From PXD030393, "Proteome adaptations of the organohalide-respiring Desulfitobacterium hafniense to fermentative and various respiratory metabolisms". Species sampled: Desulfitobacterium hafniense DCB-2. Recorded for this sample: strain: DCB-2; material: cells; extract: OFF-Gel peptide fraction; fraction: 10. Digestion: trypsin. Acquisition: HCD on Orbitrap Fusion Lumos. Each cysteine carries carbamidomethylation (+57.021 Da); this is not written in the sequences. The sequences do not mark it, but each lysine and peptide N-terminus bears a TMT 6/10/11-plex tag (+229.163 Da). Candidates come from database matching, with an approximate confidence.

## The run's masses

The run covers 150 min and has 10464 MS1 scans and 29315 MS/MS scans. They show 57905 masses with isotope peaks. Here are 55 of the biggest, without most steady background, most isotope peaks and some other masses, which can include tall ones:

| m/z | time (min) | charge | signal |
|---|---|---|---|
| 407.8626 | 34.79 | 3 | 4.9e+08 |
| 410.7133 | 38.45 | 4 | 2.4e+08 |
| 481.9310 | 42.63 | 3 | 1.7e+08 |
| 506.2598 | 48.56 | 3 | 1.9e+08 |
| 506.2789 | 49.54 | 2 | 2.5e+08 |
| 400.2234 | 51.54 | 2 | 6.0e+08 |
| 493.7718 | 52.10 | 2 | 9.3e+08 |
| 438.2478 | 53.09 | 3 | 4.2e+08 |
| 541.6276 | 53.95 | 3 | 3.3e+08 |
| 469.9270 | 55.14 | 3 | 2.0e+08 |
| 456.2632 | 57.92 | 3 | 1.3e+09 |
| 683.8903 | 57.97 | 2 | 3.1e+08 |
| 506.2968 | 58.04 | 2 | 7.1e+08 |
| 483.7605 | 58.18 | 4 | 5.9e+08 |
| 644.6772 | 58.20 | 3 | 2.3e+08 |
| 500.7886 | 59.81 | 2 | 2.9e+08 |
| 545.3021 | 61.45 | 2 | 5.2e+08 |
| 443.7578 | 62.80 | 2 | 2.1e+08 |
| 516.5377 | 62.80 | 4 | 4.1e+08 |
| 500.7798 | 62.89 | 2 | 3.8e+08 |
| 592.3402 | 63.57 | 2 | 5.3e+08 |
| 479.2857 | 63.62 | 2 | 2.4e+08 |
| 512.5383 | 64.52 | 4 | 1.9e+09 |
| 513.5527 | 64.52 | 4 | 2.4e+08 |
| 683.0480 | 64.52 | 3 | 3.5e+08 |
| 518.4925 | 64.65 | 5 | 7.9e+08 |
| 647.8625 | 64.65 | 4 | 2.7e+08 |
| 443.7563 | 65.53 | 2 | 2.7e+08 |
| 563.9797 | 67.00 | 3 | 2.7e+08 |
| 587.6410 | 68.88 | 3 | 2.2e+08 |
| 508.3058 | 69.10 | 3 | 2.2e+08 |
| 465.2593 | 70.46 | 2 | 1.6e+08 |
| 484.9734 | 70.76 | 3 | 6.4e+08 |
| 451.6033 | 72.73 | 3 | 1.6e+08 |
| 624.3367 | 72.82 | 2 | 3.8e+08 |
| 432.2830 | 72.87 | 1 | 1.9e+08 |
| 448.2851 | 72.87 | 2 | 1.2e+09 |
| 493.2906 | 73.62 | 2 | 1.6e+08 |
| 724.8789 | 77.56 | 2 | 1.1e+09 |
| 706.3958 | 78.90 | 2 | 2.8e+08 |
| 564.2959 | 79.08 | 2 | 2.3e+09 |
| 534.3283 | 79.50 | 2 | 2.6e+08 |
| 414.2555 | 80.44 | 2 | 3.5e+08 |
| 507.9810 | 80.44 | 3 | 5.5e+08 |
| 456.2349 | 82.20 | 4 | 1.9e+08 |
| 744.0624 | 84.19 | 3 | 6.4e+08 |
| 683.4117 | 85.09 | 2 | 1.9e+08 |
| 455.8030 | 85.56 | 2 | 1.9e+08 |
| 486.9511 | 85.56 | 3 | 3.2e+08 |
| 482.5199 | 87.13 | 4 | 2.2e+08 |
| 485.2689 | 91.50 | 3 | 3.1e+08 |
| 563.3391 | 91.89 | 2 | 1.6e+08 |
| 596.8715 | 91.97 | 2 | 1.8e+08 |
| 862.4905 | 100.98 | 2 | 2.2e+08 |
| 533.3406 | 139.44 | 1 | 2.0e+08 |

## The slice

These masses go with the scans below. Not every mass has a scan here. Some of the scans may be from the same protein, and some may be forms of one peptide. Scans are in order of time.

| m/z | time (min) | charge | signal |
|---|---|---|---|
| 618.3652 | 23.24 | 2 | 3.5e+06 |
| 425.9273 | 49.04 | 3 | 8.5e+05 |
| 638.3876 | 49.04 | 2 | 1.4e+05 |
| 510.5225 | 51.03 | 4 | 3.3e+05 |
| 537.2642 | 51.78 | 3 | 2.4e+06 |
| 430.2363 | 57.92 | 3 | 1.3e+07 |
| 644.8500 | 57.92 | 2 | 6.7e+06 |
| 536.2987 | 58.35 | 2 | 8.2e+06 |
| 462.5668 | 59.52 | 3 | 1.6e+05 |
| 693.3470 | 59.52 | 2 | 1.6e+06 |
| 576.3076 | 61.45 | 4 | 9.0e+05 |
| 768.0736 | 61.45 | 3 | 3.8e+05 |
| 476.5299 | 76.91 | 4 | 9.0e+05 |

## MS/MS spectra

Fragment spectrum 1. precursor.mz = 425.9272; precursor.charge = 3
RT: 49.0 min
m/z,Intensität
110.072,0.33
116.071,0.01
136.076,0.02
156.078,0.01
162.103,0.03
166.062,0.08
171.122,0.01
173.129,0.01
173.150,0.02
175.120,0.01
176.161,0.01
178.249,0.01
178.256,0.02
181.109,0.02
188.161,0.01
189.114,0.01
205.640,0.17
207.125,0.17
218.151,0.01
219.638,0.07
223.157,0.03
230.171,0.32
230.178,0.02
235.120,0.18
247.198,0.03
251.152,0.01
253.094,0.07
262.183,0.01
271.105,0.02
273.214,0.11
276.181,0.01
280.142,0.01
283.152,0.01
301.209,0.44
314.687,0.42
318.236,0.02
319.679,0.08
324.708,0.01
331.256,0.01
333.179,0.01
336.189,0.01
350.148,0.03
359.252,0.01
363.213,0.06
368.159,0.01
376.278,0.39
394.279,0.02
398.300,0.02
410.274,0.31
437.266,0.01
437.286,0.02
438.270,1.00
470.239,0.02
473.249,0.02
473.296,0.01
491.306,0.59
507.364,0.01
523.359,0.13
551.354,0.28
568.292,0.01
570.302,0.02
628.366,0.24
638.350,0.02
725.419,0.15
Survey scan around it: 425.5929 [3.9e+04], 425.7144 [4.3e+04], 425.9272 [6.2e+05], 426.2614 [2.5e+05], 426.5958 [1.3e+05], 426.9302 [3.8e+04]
Peptide call: AHLPHDK 98%
Source protein: Radical SAM domain protein (Dhaf_2654, B8FW68)
Ions assigned: 438.270 -> b2 | 491.306 -> y2 | 301.209 -> b1 | 314.687 -> y3++ | 376.278 -> y1 | 110.072 -> imm H | 230.171 -> tag ion | 410.274 -> a2 | 551.354 -> b3 | 628.366 -> y3 | 235.120 -> PH internal | 207.125 -> PH-CO internal | 725.419 -> y4 | 523.359 -> a3 | 273.214 -> a1 | 253.094 -> HD internal | 219.638 -> b2++ | 363.213 -> y4++ | 223.157 -> HL-CO internal | 350.148 -> PHD internal | 251.152 -> HL internal | 276.181 -> b3++ | 473.296 -> y2-H2O | 324.708 -> b4++ | 359.252 -> y1-NH3

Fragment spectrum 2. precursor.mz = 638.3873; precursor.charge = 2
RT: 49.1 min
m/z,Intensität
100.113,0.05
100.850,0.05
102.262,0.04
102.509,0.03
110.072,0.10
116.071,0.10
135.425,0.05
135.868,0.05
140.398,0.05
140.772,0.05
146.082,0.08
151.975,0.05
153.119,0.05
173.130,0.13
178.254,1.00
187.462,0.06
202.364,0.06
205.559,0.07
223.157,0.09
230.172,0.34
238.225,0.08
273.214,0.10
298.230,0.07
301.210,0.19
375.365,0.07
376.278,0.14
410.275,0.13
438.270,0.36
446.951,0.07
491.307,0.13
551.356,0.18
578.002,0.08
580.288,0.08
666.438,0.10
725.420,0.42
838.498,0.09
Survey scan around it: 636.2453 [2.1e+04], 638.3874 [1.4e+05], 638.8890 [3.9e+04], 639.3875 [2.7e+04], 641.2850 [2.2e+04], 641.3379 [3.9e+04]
Same neutral mass as scan 1, in a different charge state and at about the same time. Recurring here: scan 1's b1, b2, b3, y1, y2 and y4.
Peptide call: AHLPHDK 95%
Source protein: Radical SAM domain protein (Dhaf_2654, B8FW68)
Ions assigned: 725.420 -> y4 | 438.270 -> b2 | 230.172 -> tag ion | 301.210 -> b1 | 551.356 -> b3 | 376.278 -> y1 | 491.307 -> y2 | 410.275 -> a2 | 110.072 -> imm H | 273.214 -> a1 | 838.498 -> y5

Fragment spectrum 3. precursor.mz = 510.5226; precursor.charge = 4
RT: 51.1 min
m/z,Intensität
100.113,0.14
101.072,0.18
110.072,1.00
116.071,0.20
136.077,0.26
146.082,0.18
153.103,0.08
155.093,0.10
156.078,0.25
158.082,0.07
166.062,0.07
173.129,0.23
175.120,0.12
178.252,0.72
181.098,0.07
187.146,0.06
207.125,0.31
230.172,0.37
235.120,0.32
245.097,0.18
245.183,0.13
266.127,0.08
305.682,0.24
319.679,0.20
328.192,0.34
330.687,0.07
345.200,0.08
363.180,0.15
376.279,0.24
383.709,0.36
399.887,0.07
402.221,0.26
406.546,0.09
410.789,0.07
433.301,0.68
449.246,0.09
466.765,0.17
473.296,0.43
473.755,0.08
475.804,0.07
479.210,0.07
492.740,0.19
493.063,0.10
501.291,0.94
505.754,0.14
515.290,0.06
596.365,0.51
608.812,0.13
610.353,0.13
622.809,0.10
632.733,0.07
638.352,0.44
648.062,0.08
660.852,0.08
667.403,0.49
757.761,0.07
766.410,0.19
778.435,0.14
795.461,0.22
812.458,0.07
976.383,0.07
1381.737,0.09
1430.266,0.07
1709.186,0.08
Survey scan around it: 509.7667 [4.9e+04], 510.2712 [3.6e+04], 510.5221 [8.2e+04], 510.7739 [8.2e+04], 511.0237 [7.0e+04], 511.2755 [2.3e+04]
Peptide call: DGVHQPM[+15.9949]PHQAYGK 99%
Source protein: Prokaryotic membrane lipoprotein lipid attachment site profile (Dhaf_3190, B8G1F8)
Ions assigned: 110.072 -> imm H | 501.291 -> b3 | 433.301 -> y2 | 596.365 -> y3 | 667.403 -> y4 | 638.352 -> b4 | 473.296 -> a3 | 230.172 -> tag ion | 383.709 -> b5++ | 235.120 -> PH internal | 207.125 -> PH-CO internal | 136.077 -> imm Y | 402.221 -> b2 | 376.279 -> y1 | 795.461 -> y5 | 319.679 -> b4++ | 766.410 -> b5 | 101.072 -> imm Q | 245.097 -> PM[+15.9949] internal | 466.765 -> y6++ | 363.180 -> HQP internal | 505.754 -> b7++ | 778.435 -> y5-NH3 | 610.353 -> a4 | 622.809 -> b9++ | 345.200 -> b1 | 266.127 -> HQ internal | 479.210 -> PM[+15.9949]PH internal | 515.290 -> y7++

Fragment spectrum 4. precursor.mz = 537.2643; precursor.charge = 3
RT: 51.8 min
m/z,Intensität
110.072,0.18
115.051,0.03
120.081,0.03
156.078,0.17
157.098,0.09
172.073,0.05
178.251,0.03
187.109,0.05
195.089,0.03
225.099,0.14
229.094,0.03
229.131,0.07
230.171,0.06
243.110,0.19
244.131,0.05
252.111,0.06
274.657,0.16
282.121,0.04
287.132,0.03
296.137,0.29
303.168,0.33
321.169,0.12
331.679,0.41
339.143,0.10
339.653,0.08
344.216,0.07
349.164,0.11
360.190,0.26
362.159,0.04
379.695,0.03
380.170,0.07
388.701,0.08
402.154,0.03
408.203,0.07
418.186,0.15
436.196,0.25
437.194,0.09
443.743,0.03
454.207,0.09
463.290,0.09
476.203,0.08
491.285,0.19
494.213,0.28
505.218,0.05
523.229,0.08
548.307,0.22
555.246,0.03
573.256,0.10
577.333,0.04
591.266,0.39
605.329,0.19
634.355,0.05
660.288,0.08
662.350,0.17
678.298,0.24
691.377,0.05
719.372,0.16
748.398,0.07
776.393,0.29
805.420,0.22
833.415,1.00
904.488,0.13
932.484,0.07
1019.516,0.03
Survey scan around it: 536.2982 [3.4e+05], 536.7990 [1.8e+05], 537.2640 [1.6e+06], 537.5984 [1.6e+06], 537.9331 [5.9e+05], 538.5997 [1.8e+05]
Peptide call: GGFGGGGGGVSPGGHSH 99%
Source protein: TPM domain-containing protein (Dhaf_3077, B8G039)
Ions assigned: 833.415 -> b9 | 591.266 -> y6 | 296.137 -> y6++ | 776.393 -> b8 | 494.213 -> y5 | 436.196 -> PGGHS internal | 678.298 -> y7 | 805.420 -> a9 | 548.307 -> b4 | 491.285 -> b3 | 243.110 -> y2 | 605.329 -> b5 | 110.072 -> imm H | 662.350 -> b6 | 156.078 -> y1 | 719.372 -> b7 | 225.099 -> y2-H2O | 904.488 -> a10 | 349.164 -> PGGH internal | 339.143 -> GGHS internal | 573.256 -> y6-H2O | 157.098 -> GV internal | 463.290 -> a3 | 437.194 -> y4 | 476.203 -> y5-H2O | 339.653 -> y7++ | 660.288 -> y7-H2O | 344.216 -> b2 | 380.170 -> y3 | 932.484 -> b10 | 748.398 -> a8 | 230.171 -> tag ion | 252.111 -> GGH internal | 187.109 -> VS internal | 691.377 -> a7 | 172.073 -> GGG internal | 634.355 -> a6 | 244.131 -> GVS internal | 282.121 -> GHS internal | 577.333 -> a5 | 362.159 -> y3-H2O | 229.094 -> GGGG internal | 115.051 -> GG internal | 195.089 -> GH internal | 120.081 -> imm F | 1019.516 -> b11 | 287.132 -> y6-H2O++

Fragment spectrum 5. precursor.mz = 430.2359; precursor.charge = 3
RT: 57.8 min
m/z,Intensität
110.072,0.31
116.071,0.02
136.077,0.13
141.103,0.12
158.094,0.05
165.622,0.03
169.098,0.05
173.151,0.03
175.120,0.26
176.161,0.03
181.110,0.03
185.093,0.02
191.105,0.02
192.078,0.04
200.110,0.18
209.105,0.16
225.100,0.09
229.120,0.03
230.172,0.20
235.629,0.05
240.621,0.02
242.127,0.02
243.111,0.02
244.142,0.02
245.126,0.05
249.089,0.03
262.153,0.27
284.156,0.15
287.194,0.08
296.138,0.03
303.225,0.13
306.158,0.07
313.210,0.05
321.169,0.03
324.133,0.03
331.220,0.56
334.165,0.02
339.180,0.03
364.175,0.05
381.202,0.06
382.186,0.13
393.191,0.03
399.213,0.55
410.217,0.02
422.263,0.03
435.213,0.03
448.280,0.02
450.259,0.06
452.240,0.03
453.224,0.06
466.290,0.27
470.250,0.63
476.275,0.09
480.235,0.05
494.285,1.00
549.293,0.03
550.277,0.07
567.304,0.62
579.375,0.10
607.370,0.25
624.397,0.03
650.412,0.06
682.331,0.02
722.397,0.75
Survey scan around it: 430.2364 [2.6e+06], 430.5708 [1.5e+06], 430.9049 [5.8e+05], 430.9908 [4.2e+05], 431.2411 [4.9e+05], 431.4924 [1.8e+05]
Peptide call: TYLDPAHSR 99%
Source protein: TPM domain-containing protein (Dhaf_3077, B8G039)
Ions assigned: 494.285 -> b2 | 722.397 -> b4 | 470.250 -> y4 | 567.304 -> y5 | 331.220 -> b1 | 399.213 -> y3 | 110.072 -> imm H | 466.290 -> a2 | 262.153 -> y2 | 175.120 -> y1 | 607.370 -> b3 | 230.172 -> tag ion | 200.110 -> y3++ | 209.105 -> AH internal | 284.156 -> y5++ | 303.225 -> a1 | 136.077 -> imm Y | 382.186 -> y3-NH3 | 141.103 -> PA-CO internal | 579.375 -> a3 | 476.275 -> b2-H2O | 225.100 -> HS internal | 550.277 -> y5-NH3 | 306.158 -> PAH internal | 453.224 -> y4-NH3 | 381.202 -> y3-H2O | 235.629 -> y4++ | 169.098 -> PA internal | 245.126 -> y2-NH3 | 158.094 -> y1-NH3 | 549.293 -> y5-H2O | 181.110 -> AH-CO internal | 393.191 -> PAHS internal | 452.240 -> y4-H2O | 296.138 -> AHS internal | 229.120 -> LD internal | 191.105 -> y3-H2O++ | 244.142 -> y2-H2O | 682.331 -> y6

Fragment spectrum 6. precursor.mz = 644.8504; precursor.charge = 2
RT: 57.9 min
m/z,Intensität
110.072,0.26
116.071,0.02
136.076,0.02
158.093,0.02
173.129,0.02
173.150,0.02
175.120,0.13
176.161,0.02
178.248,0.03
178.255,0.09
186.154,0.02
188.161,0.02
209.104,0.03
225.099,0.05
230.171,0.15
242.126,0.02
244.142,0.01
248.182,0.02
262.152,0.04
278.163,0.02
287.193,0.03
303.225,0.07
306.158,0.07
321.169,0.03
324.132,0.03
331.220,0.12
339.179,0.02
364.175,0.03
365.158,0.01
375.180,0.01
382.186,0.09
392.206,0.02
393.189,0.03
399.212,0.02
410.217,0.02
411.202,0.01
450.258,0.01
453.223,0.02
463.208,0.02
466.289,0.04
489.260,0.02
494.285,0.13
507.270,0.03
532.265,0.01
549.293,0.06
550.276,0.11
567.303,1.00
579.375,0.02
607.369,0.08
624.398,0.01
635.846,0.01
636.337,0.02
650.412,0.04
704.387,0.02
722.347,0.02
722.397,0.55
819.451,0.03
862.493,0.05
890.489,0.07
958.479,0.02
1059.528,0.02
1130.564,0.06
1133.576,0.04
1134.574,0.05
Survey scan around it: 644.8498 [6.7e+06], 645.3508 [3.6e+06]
Same neutral mass as scan 5, at another charge and at about the same time. Recurring here: scan 5's b1, b2, b3, b4, y1, y2, y3 and y5.
Peptide call: TYLDPAHSR 99%
Source protein: TPM domain-containing protein (Dhaf_3077, B8G039)
Ions assigned: 567.303 -> y5 | 722.397 -> b4 | 110.072 -> imm H | 230.171 -> tag ion | 175.120 -> y1 | 494.285 -> b2 | 331.220 -> b1 | 550.276 -> y5-NH3 | 382.186 -> y3-NH3 | 607.369 -> b3 | 306.158 -> PAH internal | 890.489 -> b6 | 303.225 -> a1 | 549.293 -> y5-H2O | 862.493 -> a6 | 225.099 -> HS internal | 466.289 -> a2 | 262.152 -> y2 | 209.104 -> AH internal | 393.189 -> PAHS internal | 819.451 -> b5 | 958.479 -> y8 | 158.093 -> y1-NH3 | 399.212 -> y3 | 453.223 -> y4-NH3 | 579.375 -> a3 | 704.387 -> b4-H2O | 136.076 -> imm Y | 636.337 -> p-NH3++ | 244.142 -> y2-H2O | 635.846 -> p-H2O++

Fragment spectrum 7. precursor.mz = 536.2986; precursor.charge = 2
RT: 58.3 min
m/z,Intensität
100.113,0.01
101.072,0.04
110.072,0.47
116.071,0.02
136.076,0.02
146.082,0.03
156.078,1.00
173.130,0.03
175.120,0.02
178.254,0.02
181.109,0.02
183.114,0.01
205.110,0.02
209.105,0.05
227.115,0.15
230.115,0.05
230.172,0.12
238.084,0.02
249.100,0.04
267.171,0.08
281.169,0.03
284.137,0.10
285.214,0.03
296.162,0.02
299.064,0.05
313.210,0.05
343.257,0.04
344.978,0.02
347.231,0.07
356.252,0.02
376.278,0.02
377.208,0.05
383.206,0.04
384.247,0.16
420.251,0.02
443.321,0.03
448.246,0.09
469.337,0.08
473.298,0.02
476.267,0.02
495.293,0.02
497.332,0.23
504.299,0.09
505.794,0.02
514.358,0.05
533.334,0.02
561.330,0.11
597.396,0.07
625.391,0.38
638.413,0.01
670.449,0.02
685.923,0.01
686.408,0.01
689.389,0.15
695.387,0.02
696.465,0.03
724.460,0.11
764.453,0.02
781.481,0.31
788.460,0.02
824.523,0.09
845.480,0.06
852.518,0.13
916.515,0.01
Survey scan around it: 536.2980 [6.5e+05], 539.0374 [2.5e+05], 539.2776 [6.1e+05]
Peptide call: M[+15.9949]AIQVGAH 99%
Source protein: Alanine dehydrogenase (Dhaf_2068, B8FRW7)
Ions assigned: 156.078 -> y1 | 110.072 -> imm H | 625.391 -> b4-CH4SO | 781.481 -> b6-CH4SO | 497.332 -> b3-CH4SO | 384.247 -> b2-CH4SO | 689.389 -> b4 | 227.115 -> y2 | 852.518 -> b7-CH4SO | 230.172 -> tag ion | 561.330 -> b3 | 724.460 -> b5-CH4SO | 284.137 -> y3 | 448.246 -> b2 | 504.299 -> p-CH4SO++ | 845.480 -> b6 | 209.105 -> y2-H2O | 377.208 -> b1 | 101.072 -> imm Q | 383.206 -> y4 | 788.460 -> b5 | 533.334 -> a3 | 420.251 -> a2 | 695.387 -> y7 | 916.515 -> b7

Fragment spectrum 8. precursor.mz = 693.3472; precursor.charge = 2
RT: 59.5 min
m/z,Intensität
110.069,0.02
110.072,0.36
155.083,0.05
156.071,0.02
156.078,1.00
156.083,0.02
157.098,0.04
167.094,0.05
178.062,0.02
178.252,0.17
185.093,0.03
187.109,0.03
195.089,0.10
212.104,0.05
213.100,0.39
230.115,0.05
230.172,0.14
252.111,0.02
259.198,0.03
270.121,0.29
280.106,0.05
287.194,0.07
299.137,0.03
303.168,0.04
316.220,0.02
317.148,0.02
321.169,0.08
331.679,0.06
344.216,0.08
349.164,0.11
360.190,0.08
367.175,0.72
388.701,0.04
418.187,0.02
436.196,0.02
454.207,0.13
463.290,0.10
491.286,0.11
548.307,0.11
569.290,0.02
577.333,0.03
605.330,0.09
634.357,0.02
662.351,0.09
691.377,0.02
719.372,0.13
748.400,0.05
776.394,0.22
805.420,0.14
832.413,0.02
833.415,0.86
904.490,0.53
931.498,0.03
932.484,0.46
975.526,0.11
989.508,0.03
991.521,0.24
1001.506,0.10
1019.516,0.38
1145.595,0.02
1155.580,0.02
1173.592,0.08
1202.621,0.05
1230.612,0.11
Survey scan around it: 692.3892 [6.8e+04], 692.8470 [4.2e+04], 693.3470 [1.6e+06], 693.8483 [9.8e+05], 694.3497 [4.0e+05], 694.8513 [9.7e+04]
Relative to scan 4, this peptide measures about 224.09 Da lighter. Recurring here: scan 4's b5, b6, b7, b8, b9, b10, b11 and y1. Shifted by that mass: scan 4's y4 to 213.100 (y2 here), y5 to 270.121 (y3 here), y6 to 367.175 (y4 here), y7 to 454.207 (y5 here).
Peptide call: GGFGGGGGGVSPGGH 99%
Source protein: TPM domain-containing protein (Dhaf_3077, B8G039)
Ions assigned: 156.078 -> y1 | 833.415 -> b9 | 367.175 -> y4 | 904.490 -> a10 | 932.484 -> b10 | 213.100 -> y2 | 1019.516 -> b11 | 110.072 -> imm H | 270.121 -> y3 | 991.521 -> a11 | 776.394 -> b8 | 805.420 -> a9 | 230.172 -> tag ion | 719.372 -> b7 | 454.207 -> y5 | 491.286 -> b3 | 349.164 -> y4-H2O | 548.307 -> b4 | 1230.612 -> b14 | 463.290 -> a3 | 195.089 -> y2-H2O | 1001.506 -> b11-H2O | 605.330 -> b5 | 662.351 -> b6 | 344.216 -> b2 | 1173.592 -> b13 | 287.194 -> b1 | 748.400 -> a8 | 155.083 -> PG internal | 1202.621 -> a14 | 212.104 -> PGG internal | 157.098 -> GV internal | 259.198 -> a1 | 299.137 -> SPGG internal | 187.109 -> VS internal | 577.333 -> a5 | 185.093 -> SP internal | 252.111 -> y3-H2O | 634.357 -> a6 | 1145.595 -> a13 | 316.220 -> a2 | 436.196 -> y5-H2O | 691.377 -> a7 | 1155.580 -> b13-H2O

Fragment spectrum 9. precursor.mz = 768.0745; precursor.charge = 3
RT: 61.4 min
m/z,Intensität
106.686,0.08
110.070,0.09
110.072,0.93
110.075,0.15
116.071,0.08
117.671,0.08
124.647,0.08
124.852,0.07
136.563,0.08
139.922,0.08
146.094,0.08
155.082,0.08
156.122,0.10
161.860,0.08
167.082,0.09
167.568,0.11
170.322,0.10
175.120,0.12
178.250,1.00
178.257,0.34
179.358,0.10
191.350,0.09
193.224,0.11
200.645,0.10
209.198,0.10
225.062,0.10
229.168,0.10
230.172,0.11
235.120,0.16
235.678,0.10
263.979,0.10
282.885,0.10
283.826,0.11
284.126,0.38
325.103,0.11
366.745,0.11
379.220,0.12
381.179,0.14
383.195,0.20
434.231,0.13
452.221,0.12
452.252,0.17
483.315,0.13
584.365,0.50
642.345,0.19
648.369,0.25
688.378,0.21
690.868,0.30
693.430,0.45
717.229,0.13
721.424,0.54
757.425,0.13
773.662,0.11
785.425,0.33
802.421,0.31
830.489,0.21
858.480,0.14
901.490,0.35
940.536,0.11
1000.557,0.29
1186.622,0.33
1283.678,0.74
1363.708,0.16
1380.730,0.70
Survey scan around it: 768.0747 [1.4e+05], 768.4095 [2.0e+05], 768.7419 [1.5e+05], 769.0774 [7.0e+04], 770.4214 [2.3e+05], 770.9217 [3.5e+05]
Peptide call: GM[+15.9949]ITHHPPGEVVNLQNTGR 99%
Source protein: Secreted protein (Dhaf_3465, B8FQ22)
Ions assigned: 110.072 -> imm H | 1283.678 -> y12 | 1380.730 -> y13 | 721.424 -> b5-CH4SO | 584.365 -> b4-CH4SO | 284.126 -> PGE internal | 901.490 -> y8 | 1186.622 -> y11 | 785.425 -> b5 | 802.421 -> y7 | 690.868 -> y13++ | 1000.557 -> y9 | 648.369 -> b4 | 688.378 -> y6 | 383.195 -> PGEV internal | 642.345 -> y12++ | 1363.708 -> y13-NH3 | 235.120 -> HP internal | 858.480 -> b6-CH4SO | 381.179 -> PPGE internal | 434.231 -> b2 | 483.315 -> b3-CH4SO | 757.425 -> a5 | 175.120 -> y1 | 230.172 -> tag ion | 155.082 -> PG internal

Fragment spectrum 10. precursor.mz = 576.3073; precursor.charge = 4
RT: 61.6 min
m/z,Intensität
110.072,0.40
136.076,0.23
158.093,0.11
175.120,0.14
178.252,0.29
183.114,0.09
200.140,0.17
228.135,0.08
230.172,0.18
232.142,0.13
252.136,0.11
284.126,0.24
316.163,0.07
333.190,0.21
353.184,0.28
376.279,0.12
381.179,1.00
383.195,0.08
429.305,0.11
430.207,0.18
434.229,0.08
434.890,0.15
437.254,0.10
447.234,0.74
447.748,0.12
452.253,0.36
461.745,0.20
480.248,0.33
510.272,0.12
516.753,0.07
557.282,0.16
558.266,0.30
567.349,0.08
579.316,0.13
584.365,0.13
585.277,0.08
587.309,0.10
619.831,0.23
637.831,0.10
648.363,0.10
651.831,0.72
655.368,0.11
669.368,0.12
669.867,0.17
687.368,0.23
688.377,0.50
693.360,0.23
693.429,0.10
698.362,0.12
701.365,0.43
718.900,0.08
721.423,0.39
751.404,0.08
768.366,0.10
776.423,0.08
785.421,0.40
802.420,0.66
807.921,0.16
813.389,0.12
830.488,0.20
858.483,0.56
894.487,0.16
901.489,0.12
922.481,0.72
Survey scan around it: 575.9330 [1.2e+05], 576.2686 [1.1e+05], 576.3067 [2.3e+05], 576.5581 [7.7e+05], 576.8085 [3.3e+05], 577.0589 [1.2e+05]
Same neutral mass as scan 9, at another charge and at about the same time. Shared peaks include scan 9's b2, b4, b5, y1, y6, y7 and y8.
Peptide call: GM[+15.9949]ITHHPPGEVVNLQNTGR 99%
Source protein: Secreted protein (Dhaf_3465, B8FQ22)
Ions assigned: 381.179 -> PPGE internal | 447.234 -> y4 | 922.481 -> b6 | 651.831 -> b10++ | 802.420 -> y7 | 858.483 -> b6-CH4SO | 688.377 -> y6 | 701.365 -> b11++ | 785.421 -> b5 | 110.072 -> imm H | 721.423 -> b5-CH4SO | 480.248 -> PPGEV internal | 558.266 -> y5-NH3 | 284.126 -> PGE internal | 333.190 -> y3 | 461.745 -> b6++ | 430.207 -> y4-NH3 | 230.172 -> tag ion | 200.140 -> NL-CO internal | 557.282 -> y5-H2O | 894.487 -> a6 | 807.921 -> b13++ | 434.890 -> b10+++ | 175.120 -> y1 | 579.316 -> PPGEVV internal | 232.142 -> y2 | 584.365 -> b4-CH4SO | 901.489 -> y8 | 510.272 -> b7++ | 158.093 -> y1-NH3 | 252.136 -> PPG internal | 587.309 -> b9++ | 648.363 -> b4 | 383.195 -> PGEV internal | 434.229 -> b2 | 228.135 -> NL internal | 316.163 -> y3-NH3

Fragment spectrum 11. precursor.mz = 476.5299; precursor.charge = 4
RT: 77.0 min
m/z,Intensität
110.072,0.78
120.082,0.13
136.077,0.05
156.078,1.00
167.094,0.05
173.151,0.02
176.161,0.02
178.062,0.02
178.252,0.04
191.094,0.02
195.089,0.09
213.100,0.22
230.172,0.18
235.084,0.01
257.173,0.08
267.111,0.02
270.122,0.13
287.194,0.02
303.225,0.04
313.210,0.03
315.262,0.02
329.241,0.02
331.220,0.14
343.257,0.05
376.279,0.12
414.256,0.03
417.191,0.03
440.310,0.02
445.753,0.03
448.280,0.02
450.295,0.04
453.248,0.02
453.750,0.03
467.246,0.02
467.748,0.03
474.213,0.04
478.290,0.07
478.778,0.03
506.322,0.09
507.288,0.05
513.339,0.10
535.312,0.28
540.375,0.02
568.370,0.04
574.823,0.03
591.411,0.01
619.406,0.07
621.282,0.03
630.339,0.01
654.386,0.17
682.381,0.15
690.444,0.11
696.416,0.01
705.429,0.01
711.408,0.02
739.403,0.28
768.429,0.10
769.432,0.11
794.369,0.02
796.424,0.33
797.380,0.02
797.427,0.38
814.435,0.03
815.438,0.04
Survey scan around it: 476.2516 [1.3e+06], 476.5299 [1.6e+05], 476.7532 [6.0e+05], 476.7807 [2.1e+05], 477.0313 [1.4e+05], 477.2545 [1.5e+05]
Peptide call: IYLAHEGYTIHK 99%
Source protein: Stage 0 sporulation protein A homolog (Dhaf_2940, B8FYP0)
Ions assigned: 110.072 -> imm H | 230.172 -> tag ion | 376.279 -> y1 | 690.444 -> b4 | 513.339 -> y2 | 506.322 -> b2 | 257.173 -> y2++ | 619.406 -> b3 | 343.257 -> b1 | 507.288 -> b7++ | 136.077 -> imm Y | 478.778 -> b6++ | 414.256 -> b5++ | 315.262 -> a1 | 630.339 -> b9-H2O++ | 591.411 -> a3

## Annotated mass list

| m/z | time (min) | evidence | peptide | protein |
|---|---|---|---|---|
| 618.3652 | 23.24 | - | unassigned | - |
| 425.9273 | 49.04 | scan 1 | AHLPHDK | Radical SAM domain protein (B8FW68) |
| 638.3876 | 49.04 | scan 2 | AHLPHDK | Radical SAM domain protein (B8FW68) |
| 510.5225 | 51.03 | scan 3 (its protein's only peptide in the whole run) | DGVHQPM[+15.9949]PHQAYGK | Prokaryotic membrane lipoprotein lipid attachment site profile (B8G1F8) (rests on one peptide) |
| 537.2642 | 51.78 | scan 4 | GGFGGGGGGVSPGGHSH | TPM domain-containing protein (B8G039) |
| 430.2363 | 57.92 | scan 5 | TYLDPAHSR | TPM domain-containing protein (B8G039) |
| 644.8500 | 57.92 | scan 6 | TYLDPAHSR | TPM domain-containing protein (B8G039) |
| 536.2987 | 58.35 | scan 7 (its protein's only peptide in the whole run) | M[+15.9949]AIQVGAH | Alanine dehydrogenase (B8FRW7) (rests on one peptide) |
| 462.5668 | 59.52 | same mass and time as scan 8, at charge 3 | GGFGGGGGGVSPGGH | TPM domain-containing protein (B8G039) |
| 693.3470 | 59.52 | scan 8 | GGFGGGGGGVSPGGH | TPM domain-containing protein (B8G039) |
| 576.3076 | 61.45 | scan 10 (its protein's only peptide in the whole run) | GM[+15.9949]ITHHPPGEVVNLQNTGR | Secreted protein (B8FQ22) (rests on one peptide) |
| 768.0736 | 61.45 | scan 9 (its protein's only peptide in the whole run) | GM[+15.9949]ITHHPPGEVVNLQNTGR | Secreted protein (B8FQ22) (rests on one peptide) |
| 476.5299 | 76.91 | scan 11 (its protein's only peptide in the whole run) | IYLAHEGYTIHK | Stage 0 sporulation protein A homolog (B8FYP0) (rests on one peptide) |

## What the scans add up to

- Scans 4, 5, 6 and 8: 3 peptides of TPM domain-containing protein (Dhaf_3077, B8G039). These scans cover residues 231-239 and 273-289 of its 296 residues.